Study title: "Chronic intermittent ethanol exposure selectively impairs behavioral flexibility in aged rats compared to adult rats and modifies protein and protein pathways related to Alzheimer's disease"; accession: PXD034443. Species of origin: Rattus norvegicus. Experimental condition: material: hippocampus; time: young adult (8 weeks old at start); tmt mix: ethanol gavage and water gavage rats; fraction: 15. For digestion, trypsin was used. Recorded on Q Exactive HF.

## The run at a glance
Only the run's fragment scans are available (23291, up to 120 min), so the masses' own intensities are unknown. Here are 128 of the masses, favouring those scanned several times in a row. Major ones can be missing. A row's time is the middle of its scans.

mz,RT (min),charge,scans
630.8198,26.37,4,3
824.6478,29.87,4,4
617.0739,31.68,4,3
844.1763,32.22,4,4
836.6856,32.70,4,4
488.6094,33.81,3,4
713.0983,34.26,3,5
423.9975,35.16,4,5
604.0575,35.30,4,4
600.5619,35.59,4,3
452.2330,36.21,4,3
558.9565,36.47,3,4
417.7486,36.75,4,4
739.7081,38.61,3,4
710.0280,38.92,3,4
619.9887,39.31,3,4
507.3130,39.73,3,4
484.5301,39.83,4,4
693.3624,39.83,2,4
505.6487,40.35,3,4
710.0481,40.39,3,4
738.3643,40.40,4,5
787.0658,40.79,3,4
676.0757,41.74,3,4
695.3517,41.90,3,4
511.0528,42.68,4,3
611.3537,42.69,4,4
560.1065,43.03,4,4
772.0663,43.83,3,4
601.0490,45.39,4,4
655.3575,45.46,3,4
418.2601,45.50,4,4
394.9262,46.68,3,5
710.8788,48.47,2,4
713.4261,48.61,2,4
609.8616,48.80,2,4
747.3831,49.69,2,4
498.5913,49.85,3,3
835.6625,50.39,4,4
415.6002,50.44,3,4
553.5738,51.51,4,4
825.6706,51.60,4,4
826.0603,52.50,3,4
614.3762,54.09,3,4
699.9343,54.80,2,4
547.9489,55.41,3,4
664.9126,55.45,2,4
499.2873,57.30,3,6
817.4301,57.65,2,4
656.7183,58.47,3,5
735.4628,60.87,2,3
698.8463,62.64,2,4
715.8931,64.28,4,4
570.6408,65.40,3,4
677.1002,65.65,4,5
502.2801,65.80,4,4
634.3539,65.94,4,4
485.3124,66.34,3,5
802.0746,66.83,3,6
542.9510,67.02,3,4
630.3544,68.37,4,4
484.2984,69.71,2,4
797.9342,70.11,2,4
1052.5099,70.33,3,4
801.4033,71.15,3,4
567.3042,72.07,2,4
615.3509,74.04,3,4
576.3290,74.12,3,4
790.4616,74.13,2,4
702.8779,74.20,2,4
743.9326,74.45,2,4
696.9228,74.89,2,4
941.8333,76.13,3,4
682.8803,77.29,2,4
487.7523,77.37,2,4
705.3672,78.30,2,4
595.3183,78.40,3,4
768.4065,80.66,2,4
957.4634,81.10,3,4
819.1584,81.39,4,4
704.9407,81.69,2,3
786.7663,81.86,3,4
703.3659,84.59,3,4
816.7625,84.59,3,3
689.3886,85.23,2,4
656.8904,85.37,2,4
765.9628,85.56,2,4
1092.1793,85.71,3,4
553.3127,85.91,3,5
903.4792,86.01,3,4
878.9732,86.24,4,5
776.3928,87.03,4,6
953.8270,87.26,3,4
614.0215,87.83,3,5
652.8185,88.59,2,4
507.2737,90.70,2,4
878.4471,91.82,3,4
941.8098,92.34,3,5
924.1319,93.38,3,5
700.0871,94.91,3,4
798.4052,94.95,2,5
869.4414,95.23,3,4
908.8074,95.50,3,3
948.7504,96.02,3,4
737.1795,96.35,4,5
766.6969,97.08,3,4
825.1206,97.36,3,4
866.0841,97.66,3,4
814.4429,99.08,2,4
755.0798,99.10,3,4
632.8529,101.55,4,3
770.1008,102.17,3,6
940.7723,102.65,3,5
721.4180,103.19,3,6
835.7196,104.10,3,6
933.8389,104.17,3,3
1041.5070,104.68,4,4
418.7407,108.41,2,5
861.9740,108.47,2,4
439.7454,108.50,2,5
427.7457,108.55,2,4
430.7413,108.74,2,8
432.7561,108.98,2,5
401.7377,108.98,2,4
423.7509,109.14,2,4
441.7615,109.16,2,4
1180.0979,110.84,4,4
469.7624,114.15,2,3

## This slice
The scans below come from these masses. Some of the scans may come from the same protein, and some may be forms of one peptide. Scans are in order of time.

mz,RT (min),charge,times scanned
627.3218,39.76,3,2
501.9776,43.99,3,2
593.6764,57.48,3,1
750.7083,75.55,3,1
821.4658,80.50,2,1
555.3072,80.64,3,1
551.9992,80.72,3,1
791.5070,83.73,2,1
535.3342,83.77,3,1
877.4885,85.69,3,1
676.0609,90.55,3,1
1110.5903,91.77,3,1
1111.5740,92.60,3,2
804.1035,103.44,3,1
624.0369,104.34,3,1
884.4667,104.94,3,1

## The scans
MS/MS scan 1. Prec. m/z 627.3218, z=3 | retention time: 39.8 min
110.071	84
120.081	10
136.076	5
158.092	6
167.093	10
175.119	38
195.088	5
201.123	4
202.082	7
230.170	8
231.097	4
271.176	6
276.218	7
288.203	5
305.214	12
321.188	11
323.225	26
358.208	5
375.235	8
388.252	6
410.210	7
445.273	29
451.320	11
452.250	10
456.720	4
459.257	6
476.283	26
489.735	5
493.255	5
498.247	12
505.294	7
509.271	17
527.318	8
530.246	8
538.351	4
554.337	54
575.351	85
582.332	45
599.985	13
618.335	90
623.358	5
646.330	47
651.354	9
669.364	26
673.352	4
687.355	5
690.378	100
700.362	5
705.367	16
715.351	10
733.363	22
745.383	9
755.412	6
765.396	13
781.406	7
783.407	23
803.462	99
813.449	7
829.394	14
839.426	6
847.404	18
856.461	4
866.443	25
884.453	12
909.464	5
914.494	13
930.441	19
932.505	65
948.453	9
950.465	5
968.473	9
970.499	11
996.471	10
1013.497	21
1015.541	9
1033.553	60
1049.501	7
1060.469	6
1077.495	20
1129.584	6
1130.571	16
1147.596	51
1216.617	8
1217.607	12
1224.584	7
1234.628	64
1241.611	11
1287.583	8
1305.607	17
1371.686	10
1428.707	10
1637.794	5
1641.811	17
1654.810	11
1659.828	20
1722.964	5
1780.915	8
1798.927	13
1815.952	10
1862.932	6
Match: [TMTpro]-M[Oxidation]GHSNTEIDVTSLR
Confidence in the match: 0.99
From: S-adenosylhomocysteine hydrolase-like protein 1 (Ahcyl1, B5DFN2)
Peak identities:
y1+	175.119
y2+	288.203
y3+	375.235
y4+	476.283
y5+	575.351
y6+	690.378
y7+	803.462
y8+	932.505
y9+	1033.553
y10+	1147.596
y11+	1234.628
y12+	1371.686
y13+	1428.707
b1+	452.250
b2+	509.271
b3+	646.330
b4+	733.363
b5+	847.404
b6+	948.453
b7+	1077.495
b9+	1305.607
y1-NH3+	158.092
y2-NH3+	271.176
y3-NH3+	358.208
y4-NH3+	459.257
y6-NH3+	673.352
y8-H2O+	914.494
y9-H2O+	1015.541
y10-H2O+	1129.584
y10-NH3+	1130.571
y11-H2O+	1216.617
y11-NH3+	1217.607
b2-CH4SO+	445.273
b3-CH4SO+	582.332
b4-CH4SO+	669.364
b4-H2O+	715.351
b5-CH4SO+	783.407
b5-H2O+	829.394
b6-CH4SO+	884.453
b6-H2O+	930.441
b7-CH4SO+	1013.497
b7-NH3+	1060.469
b7-H2O++	530.246
b9-CH4SO+	1241.611
a3+	618.335
a4+	705.367
a7+	1049.501
internal-GH-CO	167.093
internal-GH	195.088
internal-VT	201.123
internal-SN	202.082
internal-TE	231.097
imm H	110.071
tag ion	305.214

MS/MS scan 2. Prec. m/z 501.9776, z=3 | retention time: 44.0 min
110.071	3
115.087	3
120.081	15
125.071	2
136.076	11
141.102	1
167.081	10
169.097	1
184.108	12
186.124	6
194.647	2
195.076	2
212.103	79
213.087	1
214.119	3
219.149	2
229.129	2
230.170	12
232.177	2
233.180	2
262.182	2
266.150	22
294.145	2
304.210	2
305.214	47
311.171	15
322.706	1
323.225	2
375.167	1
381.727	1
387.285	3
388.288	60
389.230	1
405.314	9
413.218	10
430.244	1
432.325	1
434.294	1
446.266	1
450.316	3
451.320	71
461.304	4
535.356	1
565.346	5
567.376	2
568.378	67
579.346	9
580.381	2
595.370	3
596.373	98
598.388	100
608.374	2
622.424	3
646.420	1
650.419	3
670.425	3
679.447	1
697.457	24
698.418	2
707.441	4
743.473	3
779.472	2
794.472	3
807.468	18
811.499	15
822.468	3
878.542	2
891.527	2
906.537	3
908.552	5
Match: K[TMTpro]YPNVFK[TMTpro]
Confidence in the match: 0.60
Not ruled out: [TMTpro]-KYPNVFK[TMTpro] (0.25)
The site of the modification is ambiguous.
From: S-adenosylhomocysteine hydrolase-like protein 1 (Ahcyl1, B5DFN2)
Peak identities, assuming the first:
y1+	451.320
y2+	598.388
y3+	697.457
y4+	811.499
y5+	908.552
b2+	596.373
b4+	807.468
b5+	906.537
y1-NH3+	434.294
y2-H2O+	580.381
y3-H2O+	679.447
y4-NH3+	794.472
y5-NH3+	891.527
y5-NH3++	446.266
b2-NH3+	579.346
a1+	405.314
a2+	568.378
a4+	779.472
a5+	878.542
internal-PN-CO	184.108
internal-NV-CO	186.124
internal-PN	212.103
internal-NV	214.119
internal-PNV	311.171
internal-YPN	375.167
imm F	120.081
imm Y	136.076
tag ion	305.214

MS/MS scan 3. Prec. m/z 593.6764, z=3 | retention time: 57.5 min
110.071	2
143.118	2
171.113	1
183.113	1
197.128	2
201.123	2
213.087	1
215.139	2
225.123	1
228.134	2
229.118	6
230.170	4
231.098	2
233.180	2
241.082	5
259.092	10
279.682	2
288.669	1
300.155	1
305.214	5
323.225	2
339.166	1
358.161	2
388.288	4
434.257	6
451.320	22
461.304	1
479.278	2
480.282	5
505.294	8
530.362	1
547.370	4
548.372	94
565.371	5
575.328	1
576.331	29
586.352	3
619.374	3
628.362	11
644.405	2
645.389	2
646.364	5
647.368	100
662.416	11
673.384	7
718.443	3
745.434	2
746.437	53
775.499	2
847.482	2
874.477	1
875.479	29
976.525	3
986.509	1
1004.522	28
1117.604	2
Match: [TMTpro]-EAAAVEELNPK[TMTpro]
Confidence in the match: 0.99
From: Nucleosome assembly protein 1-like 4 (Nap1l4, Q5U2Z3)
Peak identities:
y1+	451.320
y2+	548.372
y3+	662.416
y4+	775.499
y10++	673.384
b1+	434.257
b2+	505.294
b3+	576.331
b4+	647.368
b5+	746.437
b6+	875.479
b7+	1004.522
b8+	1117.604
y2-H2O+	530.362
y3-H2O+	644.405
y3-NH3+	645.389
b7-H2O+	986.509
a4+	619.374
a5+	718.443
a6+	847.482
a7+	976.525
internal-AV-CO	143.118
internal-AV	171.113
internal-VE-CO	201.123
internal-LN	228.134
internal-VE	229.118
internal-EE-CO	231.098
internal-EE-H2O	241.082
internal-EE	259.092
internal-AVE	300.155
internal-VEE	358.161
tag ion	305.214

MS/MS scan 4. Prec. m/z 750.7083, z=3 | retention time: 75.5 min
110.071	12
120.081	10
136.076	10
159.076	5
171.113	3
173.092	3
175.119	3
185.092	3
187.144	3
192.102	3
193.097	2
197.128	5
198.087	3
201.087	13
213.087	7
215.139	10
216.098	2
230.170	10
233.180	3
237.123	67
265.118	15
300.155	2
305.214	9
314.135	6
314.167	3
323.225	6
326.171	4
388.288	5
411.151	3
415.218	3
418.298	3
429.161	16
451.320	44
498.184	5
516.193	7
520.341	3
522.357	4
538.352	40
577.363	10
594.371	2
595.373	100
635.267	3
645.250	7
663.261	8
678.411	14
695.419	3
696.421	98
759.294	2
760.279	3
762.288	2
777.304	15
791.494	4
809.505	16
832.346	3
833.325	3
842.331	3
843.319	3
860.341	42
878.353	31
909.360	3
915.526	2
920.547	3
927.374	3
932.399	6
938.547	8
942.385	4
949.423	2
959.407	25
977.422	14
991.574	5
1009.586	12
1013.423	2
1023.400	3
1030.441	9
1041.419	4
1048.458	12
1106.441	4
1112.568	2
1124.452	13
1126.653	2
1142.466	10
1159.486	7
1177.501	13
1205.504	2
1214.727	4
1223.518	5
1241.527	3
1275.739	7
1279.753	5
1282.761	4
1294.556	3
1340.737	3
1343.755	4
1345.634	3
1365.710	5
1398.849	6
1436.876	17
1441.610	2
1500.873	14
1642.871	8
Match: TYPDTDSFNTVAEITGSK[TMTpro]
Confidence in the match: 0.99
From: Carboxypeptidase Q (Cpq, Q6IRK9)
Peak identities:
y1+	451.320
y2+	538.352
y3+	595.373
y4+	696.421
y5+	809.505
y6+	938.547
y7+	1009.586
b2+	265.118
b8+	927.374
b9+	1041.419
b10+	1142.466
b11+	1241.527
b13+	1441.610
y2-H2O+	520.341
y3-H2O+	577.363
y4-H2O+	678.411
y5-H2O+	791.494
y7-H2O+	991.574
b7-H2O+	762.288
b8-H2O+	909.360
b9-H2O+	1023.400
b10-H2O+	1124.452
b11-H2O+	1223.518
b12-H2O+	1294.556
a2+	237.123
a9+	1013.423
internal-TG	159.076
internal-VA	171.113
internal-AE-CO	173.092
internal-PD-CO	185.092
internal-IT-CO	187.144
internal-IT-H2O	197.128
internal-NT-H2O	198.087
internal-AE	201.087
internal-PD	213.087
internal-IT	215.139
internal-NT	216.098
internal-VAE	300.155
internal-PDT	314.135
internal-AEIT	415.218
internal-PDTD	429.161
internal-PDTDS	516.193
internal-PDTDSF	663.261
imm F	120.081
imm Y	136.076
tag ion	305.214

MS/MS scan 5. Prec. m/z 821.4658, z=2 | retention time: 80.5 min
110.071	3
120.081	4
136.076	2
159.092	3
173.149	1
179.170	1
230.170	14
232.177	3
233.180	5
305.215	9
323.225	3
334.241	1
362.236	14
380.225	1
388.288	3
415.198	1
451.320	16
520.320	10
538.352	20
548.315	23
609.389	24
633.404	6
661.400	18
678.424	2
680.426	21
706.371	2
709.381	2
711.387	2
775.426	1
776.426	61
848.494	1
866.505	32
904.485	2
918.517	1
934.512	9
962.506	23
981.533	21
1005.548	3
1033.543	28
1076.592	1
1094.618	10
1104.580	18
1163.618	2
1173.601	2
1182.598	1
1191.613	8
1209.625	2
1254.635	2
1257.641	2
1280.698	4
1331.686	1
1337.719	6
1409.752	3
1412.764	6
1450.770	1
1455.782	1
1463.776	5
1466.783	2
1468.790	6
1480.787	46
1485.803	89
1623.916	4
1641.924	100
Match: [TMTpro]-GWIDWAASK[TMTpro]
Confidence in the match: 0.99
From: Protein NDRG3 (Ndrg3, Q6AYR2)
Peak identities:
y1+	451.320
y2+	538.352
y3+	609.389
y4+	680.426
y5+	866.505
y6+	981.533
y7+	1094.618
y8+	1280.698
b1+	362.236
b2+	548.315
b3+	661.400
b4+	776.426
b5+	962.506
b6+	1033.543
b7+	1104.580
b8+	1191.613
y5-H2O+	848.494
b8-H2O+	1173.601
a1+	334.241
a2+	520.320
a3+	633.404
a5+	934.512
a6+	1005.548
a7+	1076.592
a8+	1163.618
prec+	1641.924
internal-WID	415.198
imm W	159.092
tag ion	305.215

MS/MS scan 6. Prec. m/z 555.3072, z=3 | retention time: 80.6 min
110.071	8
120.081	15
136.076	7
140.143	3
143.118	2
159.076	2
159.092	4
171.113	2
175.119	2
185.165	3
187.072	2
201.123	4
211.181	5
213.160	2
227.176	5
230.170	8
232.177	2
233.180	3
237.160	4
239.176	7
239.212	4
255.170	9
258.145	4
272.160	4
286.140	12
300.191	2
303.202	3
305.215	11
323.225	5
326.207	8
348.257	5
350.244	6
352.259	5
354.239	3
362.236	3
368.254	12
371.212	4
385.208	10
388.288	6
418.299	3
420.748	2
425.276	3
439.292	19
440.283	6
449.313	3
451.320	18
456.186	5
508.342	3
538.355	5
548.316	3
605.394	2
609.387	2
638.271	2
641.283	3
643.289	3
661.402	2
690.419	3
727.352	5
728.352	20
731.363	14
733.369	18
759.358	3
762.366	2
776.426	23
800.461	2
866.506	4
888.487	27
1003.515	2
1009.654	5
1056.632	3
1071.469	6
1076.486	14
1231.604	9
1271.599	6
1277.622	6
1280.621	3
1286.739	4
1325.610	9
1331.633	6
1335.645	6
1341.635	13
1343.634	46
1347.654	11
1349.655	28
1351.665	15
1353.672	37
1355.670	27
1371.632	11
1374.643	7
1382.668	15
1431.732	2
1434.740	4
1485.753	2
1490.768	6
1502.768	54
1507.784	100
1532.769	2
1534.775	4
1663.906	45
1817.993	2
Match: [TMTpro]-GWIDWAASK[TMTpro], carrying a sodium ion in place of a proton (+21.982 Da) at an undetermined site
Confidence in the match: 0.40
From: Protein NDRG3 (Ndrg3, Q6AYR2), if the peptide is right
Peak identities:
y1+	451.320
y2+	538.355
y3+	609.387
y5+	866.506
y6+	1003.515
b1+	362.236
b2+	548.316
b3+	661.402
prec+	1663.906
imm W	159.092
tag ion	305.215

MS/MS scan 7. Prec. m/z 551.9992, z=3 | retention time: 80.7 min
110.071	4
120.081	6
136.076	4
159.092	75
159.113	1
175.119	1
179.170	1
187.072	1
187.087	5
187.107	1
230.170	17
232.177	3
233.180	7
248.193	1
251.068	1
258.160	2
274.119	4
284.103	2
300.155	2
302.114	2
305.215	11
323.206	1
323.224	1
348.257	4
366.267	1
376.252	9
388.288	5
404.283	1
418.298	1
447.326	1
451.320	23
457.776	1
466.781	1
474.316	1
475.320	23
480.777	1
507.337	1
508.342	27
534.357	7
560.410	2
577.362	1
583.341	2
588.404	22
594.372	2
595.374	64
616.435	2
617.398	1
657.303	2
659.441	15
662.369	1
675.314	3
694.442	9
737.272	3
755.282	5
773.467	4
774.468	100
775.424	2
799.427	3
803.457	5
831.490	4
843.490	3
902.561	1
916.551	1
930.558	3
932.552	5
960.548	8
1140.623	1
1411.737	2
Match: [TMTpro]-AVLADWVSGK[TMTpro]
Confidence in the match: 0.99
From: G protein nucleolar 3 like (Gnl3l, D3ZMZ9)
Peak identities:
y1+	451.320
y2+	508.342
y3+	595.374
y4+	694.442
b1+	376.252
b2+	475.320
b3+	588.404
b4+	659.441
b5+	774.468
b6+	960.548
y3-H2O+	577.362
a1+	348.257
a2+	447.326
a3+	560.410
a6+	932.552
internal-VS-CO	159.113
internal-AD	187.072
internal-VS	187.107
internal-DW-CO	274.119
internal-LAD	300.155
internal-DW	302.114
imm W	159.092
tag ion	305.215

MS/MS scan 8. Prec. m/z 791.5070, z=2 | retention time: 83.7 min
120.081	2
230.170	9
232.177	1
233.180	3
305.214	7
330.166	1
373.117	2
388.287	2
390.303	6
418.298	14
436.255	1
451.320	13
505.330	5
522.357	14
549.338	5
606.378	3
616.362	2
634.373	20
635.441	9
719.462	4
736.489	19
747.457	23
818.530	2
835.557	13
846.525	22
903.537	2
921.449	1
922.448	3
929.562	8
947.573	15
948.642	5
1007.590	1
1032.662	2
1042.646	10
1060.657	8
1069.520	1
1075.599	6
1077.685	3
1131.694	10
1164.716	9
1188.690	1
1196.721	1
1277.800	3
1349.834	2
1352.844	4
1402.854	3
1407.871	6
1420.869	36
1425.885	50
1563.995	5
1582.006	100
Match: [TMTpro]-LSEIVTLAK[TMTpro]
Confidence in the match: 0.99
From: Succinate--CoA ligase [ADP-forming] subunit beta, mitochondrial (Sucla2, A0A8I6A1U8)
Peak identities:
y1+	451.320
y2+	522.357
y3+	635.441
y4+	736.489
y5+	835.557
y6+	948.642
y7+	1077.685
y8+	1164.716
b1+	418.298
b2+	505.330
b3+	634.373
b4+	747.457
b5+	846.525
b6+	947.573
b7+	1060.657
b8+	1131.694
y4-NH3+	719.462
y5-NH3+	818.530
b3-H2O+	616.362
b6-H2O+	929.562
b7-H2O+	1042.646
a1+	390.303
a3+	606.378
a7+	1032.662
prec+	1582.006
internal-SEI	330.166
tag ion	305.214

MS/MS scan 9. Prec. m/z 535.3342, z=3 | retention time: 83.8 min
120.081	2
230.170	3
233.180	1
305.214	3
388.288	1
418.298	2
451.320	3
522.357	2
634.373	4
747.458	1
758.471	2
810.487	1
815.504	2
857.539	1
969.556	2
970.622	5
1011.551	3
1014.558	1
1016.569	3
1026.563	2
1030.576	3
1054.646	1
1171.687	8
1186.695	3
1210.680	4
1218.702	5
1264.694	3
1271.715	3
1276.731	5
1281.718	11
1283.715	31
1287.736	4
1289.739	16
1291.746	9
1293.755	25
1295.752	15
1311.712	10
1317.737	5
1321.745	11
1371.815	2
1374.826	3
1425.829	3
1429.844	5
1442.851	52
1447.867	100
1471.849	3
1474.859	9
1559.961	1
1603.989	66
Match: none found

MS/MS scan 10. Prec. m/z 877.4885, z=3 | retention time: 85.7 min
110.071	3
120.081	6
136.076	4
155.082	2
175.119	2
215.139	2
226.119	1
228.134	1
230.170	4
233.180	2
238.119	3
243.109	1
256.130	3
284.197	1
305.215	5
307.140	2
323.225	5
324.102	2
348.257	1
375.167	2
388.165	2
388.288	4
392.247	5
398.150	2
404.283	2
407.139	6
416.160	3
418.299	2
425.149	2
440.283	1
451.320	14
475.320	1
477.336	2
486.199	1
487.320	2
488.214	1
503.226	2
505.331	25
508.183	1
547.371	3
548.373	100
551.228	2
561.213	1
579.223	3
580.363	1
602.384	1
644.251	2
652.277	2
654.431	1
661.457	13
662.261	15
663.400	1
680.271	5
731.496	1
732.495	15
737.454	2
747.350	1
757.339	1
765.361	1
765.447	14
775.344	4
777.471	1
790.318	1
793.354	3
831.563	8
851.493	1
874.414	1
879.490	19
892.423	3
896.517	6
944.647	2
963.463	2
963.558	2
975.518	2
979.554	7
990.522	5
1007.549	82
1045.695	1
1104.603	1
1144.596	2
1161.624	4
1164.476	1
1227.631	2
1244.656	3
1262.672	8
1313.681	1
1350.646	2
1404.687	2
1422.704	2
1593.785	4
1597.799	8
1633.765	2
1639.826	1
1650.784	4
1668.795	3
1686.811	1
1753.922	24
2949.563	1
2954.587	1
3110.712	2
Match: [TMTpro]-SLPYNQPGTC[Carbamidomethyl]YTLVALPK[TMTpro]
Confidence in the match: 0.99
From: Coatomer subunit gamma-1 (Copg1, Q4AEF8)
Peak identities:
y1+	451.320
y2+	548.373
y3+	661.457
y4+	732.495
y5+	831.563
y6+	944.647
y7+	1045.695
b1+	392.247
b2+	505.331
b3+	602.384
b4+	765.447
b5+	879.490
b6+	1007.549
b7+	1104.603
b8+	1161.624
b9+	1262.672
b10+	1422.704
b12+	1686.811
b2-H2O+	487.320
b6-NH3+	990.522
b8-NH3+	1144.596
b9-H2O+	1244.656
b10-H2O+	1404.687
b12-H2O+	1668.795
a2+	477.336
a4+	737.454
a5+	851.493
a6+	979.554
internal-PG	155.082
internal-TL	215.139
internal-QP	226.119
internal-PGT-H2O	238.119
internal-NQ	243.109
internal-PGT	256.130
internal-LVA	284.197
internal-C[Carbamidomethyl]Y	324.102
internal-PYN	375.167
internal-TC[Carbamidomethyl]Y-H2O	407.139
internal-PGTC[Carbamidomethyl]	416.160
internal-TC[Carbamidomethyl]Y	425.149
internal-PYNQ	503.226
internal-PGTC[Carbamidomethyl]Y	579.223
internal-PGTC[Carbamidomethyl]YT	680.271
imm Y	136.076
tag ion	305.215

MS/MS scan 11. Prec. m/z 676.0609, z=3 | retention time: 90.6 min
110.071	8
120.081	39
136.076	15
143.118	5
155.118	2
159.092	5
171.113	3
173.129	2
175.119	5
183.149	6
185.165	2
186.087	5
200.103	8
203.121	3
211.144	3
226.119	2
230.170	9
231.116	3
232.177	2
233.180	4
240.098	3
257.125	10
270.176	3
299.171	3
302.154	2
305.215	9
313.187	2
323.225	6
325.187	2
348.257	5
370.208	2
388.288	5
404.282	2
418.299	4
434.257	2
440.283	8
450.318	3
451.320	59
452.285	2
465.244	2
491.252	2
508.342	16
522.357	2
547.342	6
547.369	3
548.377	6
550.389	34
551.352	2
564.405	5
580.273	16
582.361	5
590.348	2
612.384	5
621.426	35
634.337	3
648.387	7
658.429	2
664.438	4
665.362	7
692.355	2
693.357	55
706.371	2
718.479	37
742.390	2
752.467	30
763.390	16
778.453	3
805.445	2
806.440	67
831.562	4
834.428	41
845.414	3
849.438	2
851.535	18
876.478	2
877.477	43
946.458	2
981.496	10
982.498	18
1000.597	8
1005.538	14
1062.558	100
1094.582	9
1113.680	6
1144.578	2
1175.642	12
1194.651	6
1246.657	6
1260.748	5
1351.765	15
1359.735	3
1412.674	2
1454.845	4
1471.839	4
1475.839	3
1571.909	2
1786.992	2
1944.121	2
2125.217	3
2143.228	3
Match: [TMTpro]-C[Carbamidomethyl]DIIAQGIVMAVK[TMTpro]
Confidence in the match: 0.99
From: Succinate--CoA ligase [ADP-forming] subunit beta, mitochondrial (Sucla2, A0A8I6A1U8)
Peak identities:
y1+	451.320
y2+	550.389
y3+	621.426
y4+	752.467
y5+	851.535
b1+	465.244
b2+	580.273
b3+	693.357
b4+	806.440
b5+	877.477
b6+	1005.538
b7+	1062.558
b8+	1175.642
a3+	665.362
internal-GI-CO	143.118
internal-GI	171.113
internal-QG	186.087
internal-AQ	200.103
internal-VM-CO	203.121
internal-VM	231.116
internal-AQG	257.125
internal-QGI	299.171
internal-VMA	302.154
internal-IAQ	313.187
internal-IAQG	370.208
tag ion	305.215

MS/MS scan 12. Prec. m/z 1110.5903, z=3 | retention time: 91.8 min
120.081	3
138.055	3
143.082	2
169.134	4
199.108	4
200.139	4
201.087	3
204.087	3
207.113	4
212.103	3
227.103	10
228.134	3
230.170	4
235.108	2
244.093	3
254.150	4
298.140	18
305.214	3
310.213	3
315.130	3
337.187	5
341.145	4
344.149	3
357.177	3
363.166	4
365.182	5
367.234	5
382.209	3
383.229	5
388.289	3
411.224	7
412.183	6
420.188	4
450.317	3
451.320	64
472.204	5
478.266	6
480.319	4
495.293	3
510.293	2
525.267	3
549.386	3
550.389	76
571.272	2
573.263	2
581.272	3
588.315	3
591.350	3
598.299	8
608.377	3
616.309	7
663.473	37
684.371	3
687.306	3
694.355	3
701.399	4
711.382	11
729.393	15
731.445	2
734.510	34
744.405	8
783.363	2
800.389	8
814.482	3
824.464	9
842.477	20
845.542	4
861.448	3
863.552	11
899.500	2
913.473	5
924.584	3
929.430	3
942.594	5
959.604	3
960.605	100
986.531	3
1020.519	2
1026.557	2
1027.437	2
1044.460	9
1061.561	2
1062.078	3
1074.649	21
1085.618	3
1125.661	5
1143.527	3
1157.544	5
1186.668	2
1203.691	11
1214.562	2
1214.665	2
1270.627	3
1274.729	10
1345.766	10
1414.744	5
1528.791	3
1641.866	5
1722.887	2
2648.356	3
Match: SFQGPVLIGSSQGGVNIEDVAAENPEAIVK[TMTpro]
Confidence in the match: 0.99
From: Succinate--CoA ligase [ADP-forming] subunit beta, mitochondrial (Sucla2, A0A8I6A1U8)
Peak identities:
y1+	451.320
y2+	550.389
y3+	663.473
y4+	734.510
y5+	863.552
y6+	960.605
y7+	1074.649
y8+	1203.691
y9+	1274.729
y10+	1345.766
b2+	235.108
b3+	363.166
b4+	420.188
b6+	616.309
b7+	729.393
b8+	842.477
b9+	899.500
b10+	986.531
b15+	1414.744
b17+	1641.866
y5-H2O+	845.542
y6-H2O+	942.594
y8-NH3+	1186.668
b6-H2O+	598.299
b7-H2O+	711.382
b8-H2O+	824.464
a2+	207.113
a6+	588.315
a7+	701.399
a8+	814.482
internal-AA	143.082
internal-PE-CO	199.108
internal-NI-CO	200.139
internal-AE	201.087
internal-NP	212.103
internal-PE	227.103
internal-NI	228.134
internal-EN	244.093
internal-GPV	254.150
internal-PEA	298.140
internal-PVL	310.213
internal-AEN	315.130
internal-ENP	341.145
internal-NIE	357.177
internal-GPVL	367.234
internal-QGPV	382.209
internal-PEAI	411.224
internal-AENP	412.183
internal-NIED	472.204
internal-PVLIG	480.319
internal-PEAIV	510.293
imm F	120.081
tag ion	305.214

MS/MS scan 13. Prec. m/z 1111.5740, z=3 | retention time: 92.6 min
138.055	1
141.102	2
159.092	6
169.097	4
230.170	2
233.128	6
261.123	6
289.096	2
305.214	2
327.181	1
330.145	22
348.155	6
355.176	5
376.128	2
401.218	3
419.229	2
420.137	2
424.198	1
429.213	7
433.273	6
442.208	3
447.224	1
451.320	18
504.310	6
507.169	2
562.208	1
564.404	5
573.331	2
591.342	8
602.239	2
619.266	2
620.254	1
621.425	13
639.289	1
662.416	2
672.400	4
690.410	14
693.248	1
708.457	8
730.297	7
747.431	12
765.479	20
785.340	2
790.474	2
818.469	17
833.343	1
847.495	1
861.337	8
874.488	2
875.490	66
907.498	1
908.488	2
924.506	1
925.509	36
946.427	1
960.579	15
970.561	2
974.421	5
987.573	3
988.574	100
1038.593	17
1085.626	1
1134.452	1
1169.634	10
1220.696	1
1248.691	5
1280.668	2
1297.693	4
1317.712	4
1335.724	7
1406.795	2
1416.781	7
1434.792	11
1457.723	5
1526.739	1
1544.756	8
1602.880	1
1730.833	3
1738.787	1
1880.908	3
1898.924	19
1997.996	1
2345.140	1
Match: [TMTpro]-QASVGAGIPYSVPAWSC[Carbamidomethyl]QMIC[Carbamidomethyl]GSGLK[TMTpro]
Confidence in the match: 0.99
From: Acetyl-CoA acetyltransferase, cytosolic (Acat2, Q5XI22)
Peak identities:
y1+	451.320
y2+	564.404
y3+	621.425
y4+	708.457
y5+	765.479
y6+	925.509
y7+	1038.593
y8+	1169.634
y9+	1297.693
y10+	1457.723
y11+	1544.756
y12+	1730.833
y14+	1898.924
y15+	1997.996
y18+	2345.140
b1+	433.273
b2+	504.310
b3+	591.342
b4+	690.410
b5+	747.431
b6+	818.469
b7+	875.490
b8+	988.574
b9+	1085.626
b10+	1248.691
b11+	1335.724
b12+	1434.792
b14+	1602.880
y6-H2O+	907.498
y6-NH3+	908.488
y9-NH3+	1280.668
y11-H2O+	1526.739
y14-H2O+	1880.908
b3-H2O+	573.331
b4-H2O+	672.400
b8-H2O+	970.561
b11-H2O+	1317.712
b12-H2O+	1416.781
a4+	662.416
a6+	790.474
a7+	847.495
a8+	960.579
a10+	1220.696
a12+	1406.795
internal-PA-CO	141.102
internal-PA	169.097
internal-PY-CO	233.128
internal-PY	261.123
internal-C[Carbamidomethyl]Q	289.096
internal-PYS-H2O	330.145
internal-PYS	348.155
internal-PAW	355.176
internal-SC[Carbamidomethyl]Q	376.128
internal-C[Carbamidomethyl]QM	420.137
internal-PAWS	442.208
internal-PYSV	447.224
internal-SC[Carbamidomethyl]QM	507.169
internal-WSC[Carbamidomethyl]Q	562.208
internal-PAWSC[Carbamidomethyl]	602.239
internal-PAWSC[Carbamidomethyl]Q	730.297
imm W	159.092
tag ion	305.214

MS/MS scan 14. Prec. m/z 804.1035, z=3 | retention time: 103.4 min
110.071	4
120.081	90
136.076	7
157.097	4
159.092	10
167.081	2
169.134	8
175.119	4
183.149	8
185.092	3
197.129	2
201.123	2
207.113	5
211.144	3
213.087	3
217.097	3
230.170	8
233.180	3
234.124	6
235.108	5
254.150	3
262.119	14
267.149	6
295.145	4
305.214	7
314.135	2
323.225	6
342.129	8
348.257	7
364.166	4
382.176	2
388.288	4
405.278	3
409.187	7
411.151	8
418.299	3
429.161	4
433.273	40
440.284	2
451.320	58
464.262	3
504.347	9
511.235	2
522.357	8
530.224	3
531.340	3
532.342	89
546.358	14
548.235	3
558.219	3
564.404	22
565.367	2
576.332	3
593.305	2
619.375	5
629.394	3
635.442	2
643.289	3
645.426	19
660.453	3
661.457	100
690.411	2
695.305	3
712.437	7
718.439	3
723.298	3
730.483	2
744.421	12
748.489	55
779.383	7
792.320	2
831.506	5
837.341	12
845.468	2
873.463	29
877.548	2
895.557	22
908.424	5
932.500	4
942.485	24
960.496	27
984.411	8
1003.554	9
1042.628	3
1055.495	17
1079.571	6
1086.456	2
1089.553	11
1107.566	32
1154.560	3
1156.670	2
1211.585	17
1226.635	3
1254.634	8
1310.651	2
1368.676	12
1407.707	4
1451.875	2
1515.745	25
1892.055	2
Match: [TMTpro]-QVPN[Deamidated]ESFFNFFSPLK[TMTpro]
Confidence in the match: 0.99
From: Nucleosome assembly protein 1-like 4 (Nap1l4, Q5U2Z3)
Peak identities:
y1+	451.320
y2+	564.404
y3+	661.457
y4+	748.489
y5+	895.557
y6+	1042.628
y7+	1156.670
b1+	433.273
b2+	532.342
b3+	629.394
b4+	744.421
b5+	873.463
b6+	960.496
b7+	1107.566
b8+	1254.634
b9+	1368.676
b10+	1515.745
y4-H2O+	730.483
y5-H2O+	877.548
b6-H2O+	942.485
b7-H2O+	1089.553
a1+	405.278
a2+	504.347
a5+	845.468
a6+	932.500
a7+	1079.571
a8+	1226.635
internal-SP-CO	157.097
internal-SP-H2O	167.081
internal-VP-CO	169.134
internal-PL-CO	183.149
internal-SP	185.092
internal-VP	197.129
internal-SF-CO	207.113
internal-PL	211.144
internal-PN[Deamidated]	213.087
internal-SF-H2O	217.097
internal-FN-CO	234.124
internal-SF	235.108
internal-FN	262.119
internal-FF-CO	267.149
internal-FF	295.145
internal-PN[Deamidated]E	342.129
internal-SFF-H2O	364.166
internal-SFF	382.176
internal-FFN	409.187
internal-PN[Deamidated]ES	429.161
internal-PN[Deamidated]ESFF	723.298
imm F	120.081
tag ion	305.214

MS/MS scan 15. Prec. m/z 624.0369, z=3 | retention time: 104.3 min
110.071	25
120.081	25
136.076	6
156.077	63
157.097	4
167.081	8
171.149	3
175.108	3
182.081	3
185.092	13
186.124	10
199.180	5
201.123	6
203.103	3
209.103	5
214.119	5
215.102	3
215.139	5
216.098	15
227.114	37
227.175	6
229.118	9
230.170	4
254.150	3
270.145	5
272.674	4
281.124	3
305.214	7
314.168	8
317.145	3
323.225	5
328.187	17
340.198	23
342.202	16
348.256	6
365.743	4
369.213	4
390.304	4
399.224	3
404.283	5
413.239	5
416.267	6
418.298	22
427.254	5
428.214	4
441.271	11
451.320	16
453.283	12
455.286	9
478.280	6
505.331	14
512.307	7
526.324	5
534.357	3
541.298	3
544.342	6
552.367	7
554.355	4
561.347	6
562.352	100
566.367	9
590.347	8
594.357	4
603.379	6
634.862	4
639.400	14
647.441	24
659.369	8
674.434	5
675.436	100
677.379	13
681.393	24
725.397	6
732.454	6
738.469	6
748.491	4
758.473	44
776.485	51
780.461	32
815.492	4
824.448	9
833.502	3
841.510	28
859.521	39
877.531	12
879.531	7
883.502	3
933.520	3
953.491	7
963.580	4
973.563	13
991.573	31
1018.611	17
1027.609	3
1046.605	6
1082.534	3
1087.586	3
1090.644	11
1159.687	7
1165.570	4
Match: [TMTpro]-LSGLTTNVVDIILAH
Confidence in the match: 0.99
From: Protein NDRG3 (Ndrg3, Q6AYR2)
Peak identities:
y1+	156.077
y2+	227.114
y3+	340.198
y4+	453.283
y5+	566.367
y6+	681.393
y7+	780.461
y8+	879.531
b1+	418.298
b2+	505.331
b3+	562.352
b4+	675.436
b5+	776.485
b6+	877.531
b7+	991.573
b8+	1090.644
y2-H2O+	209.103
b3-H2O+	544.342
b5-H2O+	758.473
b6-H2O+	859.521
b7-H2O+	973.563
a1+	390.304
a3+	534.357
a4+	647.441
a5+	748.491
a7+	963.580
internal-TT-CO	175.108
internal-TT-H2O	185.092
internal-NV-CO	186.124
internal-II-CO	199.180
internal-DI-CO	201.123
internal-TT	203.103
internal-NV	214.119
internal-VD	215.102
internal-LT	215.139
internal-TN	216.098
internal-II	227.175
internal-DI	229.118
internal-TTN	317.145
internal-VDI	328.187
internal-DII	342.202
internal-VVDI	427.254
internal-NVVD	428.214
internal-VDII	441.271
internal-DIIL	455.286
imm H	110.071
tag ion	305.214

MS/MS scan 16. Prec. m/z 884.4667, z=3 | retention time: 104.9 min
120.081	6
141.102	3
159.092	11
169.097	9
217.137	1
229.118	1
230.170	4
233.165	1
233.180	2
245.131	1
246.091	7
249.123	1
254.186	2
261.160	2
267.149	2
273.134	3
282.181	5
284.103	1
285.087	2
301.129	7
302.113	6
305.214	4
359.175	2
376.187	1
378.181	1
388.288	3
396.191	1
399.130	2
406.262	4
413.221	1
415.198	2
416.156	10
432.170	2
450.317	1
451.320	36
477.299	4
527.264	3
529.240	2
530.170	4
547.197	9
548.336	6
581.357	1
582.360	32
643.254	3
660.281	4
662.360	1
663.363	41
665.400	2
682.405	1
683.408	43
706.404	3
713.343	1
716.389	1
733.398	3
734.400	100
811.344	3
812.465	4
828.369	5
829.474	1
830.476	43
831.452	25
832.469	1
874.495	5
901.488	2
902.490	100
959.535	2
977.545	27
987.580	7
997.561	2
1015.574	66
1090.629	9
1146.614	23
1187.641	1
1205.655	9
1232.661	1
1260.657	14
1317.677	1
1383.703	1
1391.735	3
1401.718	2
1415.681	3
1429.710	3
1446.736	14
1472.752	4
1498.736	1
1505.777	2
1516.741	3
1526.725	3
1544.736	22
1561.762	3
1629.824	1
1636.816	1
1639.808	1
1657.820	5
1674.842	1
Match: [TMTpro]-TAADAPAIMNWDLFFTMK[TMTpro]
Confidence in the match: 0.99
From: Prolyl endopeptidase-like (Prepl, Q5HZA6)
Peak identities:
y1+	451.320
y2+	582.360
y3+	683.408
y4+	830.476
y5+	977.545
y6+	1090.629
y7+	1205.655
y8+	1391.735
y9+	1505.777
y10+	1636.816
b1+	406.262
b2+	477.299
b3+	548.336
b4+	663.363
b5+	734.400
b6+	831.452
b7+	902.490
b8+	1015.574
b9+	1146.614
b10+	1260.657
b11+	1446.736
b12+	1561.762
b13+	1674.842
y3-H2O+	665.400
y4-H2O+	812.465
y5-H2O+	959.535
y7-H2O+	1187.641
b5-H2O+	716.389
b8-H2O+	997.561
b11-NH3+	1429.710
b12-NH3+	1544.736
b13-NH3+	1657.820
a5+	706.404
a7+	874.495
a8+	987.580
a10+	1232.661
internal-AP-CO	141.102
internal-AP	169.097
internal-IM-CO	217.137
internal-DL	229.118
internal-LF-CO	233.165
internal-IM	245.131
internal-MN	246.091
internal-FT	249.123
internal-LF	261.160
internal-NW-CO	273.134
internal-PAI	282.181
internal-NW	301.129
internal-WD	302.113
internal-IMN	359.175
internal-DLF	376.187
internal-FFT-H2O	378.181
internal-FFT	396.191
internal-PAIM	413.221
internal-WDL	415.198
internal-NWD	416.156
internal-MNW	432.170
internal-PAIMN	527.264
internal-NWDL	529.240
internal-MNWD	547.197
internal-PAIMNW	713.343
imm F	120.081
imm W	159.092
tag ion	305.214

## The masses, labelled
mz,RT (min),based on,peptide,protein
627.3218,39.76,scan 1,[TMTpro]-M[Oxidation]GHSNTEIDVTSLR,Ahcyl1
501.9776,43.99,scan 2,K[TMTpro]YPNVFK[TMTpro] (site uncertain),Ahcyl1
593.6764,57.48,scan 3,[TMTpro]-EAAAVEELNPK[TMTpro],Nap1l4
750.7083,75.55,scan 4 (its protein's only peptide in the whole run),TYPDTDSFNTVAEITGSK[TMTpro],Cpq (rests on one peptide)
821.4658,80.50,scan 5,[TMTpro]-GWIDWAASK[TMTpro],Ndrg3
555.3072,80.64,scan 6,[TMTpro]-GWIDWAASK[TMTpro] with a sodium ion in place of a proton (+21.982 Da); the site is not settled (only a guess),"Ndrg3, if the peptide is right"
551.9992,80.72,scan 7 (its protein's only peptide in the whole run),[TMTpro]-AVLADWVSGK[TMTpro],Gnl3l (rests on one peptide)
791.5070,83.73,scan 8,[TMTpro]-LSEIVTLAK[TMTpro],Sucla2
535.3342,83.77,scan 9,unknown,-
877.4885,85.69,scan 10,[TMTpro]-SLPYNQPGTC[Carbamidomethyl]YTLVALPK[TMTpro],Copg1
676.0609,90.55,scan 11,[TMTpro]-C[Carbamidomethyl]DIIAQGIVMAVK[TMTpro],Sucla2
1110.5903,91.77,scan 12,SFQGPVLIGSSQGGVNIEDVAAENPEAIVK[TMTpro],Sucla2
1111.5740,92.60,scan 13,[TMTpro]-QASVGAGIPYSVPAWSC[Carbamidomethyl]QMIC[Carbamidomethyl]GSGLK[TMTpro],Acat2
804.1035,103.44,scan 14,[TMTpro]-QVPN[Deamidated]ESFFNFFSPLK[TMTpro],Nap1l4
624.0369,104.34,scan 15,[TMTpro]-LSGLTTNVVDIILAH,Ndrg3
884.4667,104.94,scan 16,[TMTpro]-TAADAPAIMNWDLFFTMK[TMTpro],Prepl

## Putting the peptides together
- Scans 1 and 2: 2 peptides of S-adenosylhomocysteine hydrolase-like protein 1 (Ahcyl1, B5DFN2). These scans cover residues 193-199 and 350-363 of its 483 residues.
- Scans 3 and 14: 2 peptides of Nucleosome assembly protein 1-like 4 (Nap1l4, Q5U2Z3). These scans cover residues 147-157 and 283-297 of its 386 residues.
- Scans 5 and 15: 2 peptides of Protein NDRG3 (Ndrg3, Q6AYR2). These scans cover residues 169-192 of its 375 residues. Scan 6 may belong here too.
- Scans 8, 11 and 12: 3 peptides of Succinate--CoA ligase [ADP-forming] subunit beta, mitochondrial (Sucla2, A0A8I6A1U8). These scans cover residues 178-207, 372-384 and 431-439 of its 451 residues.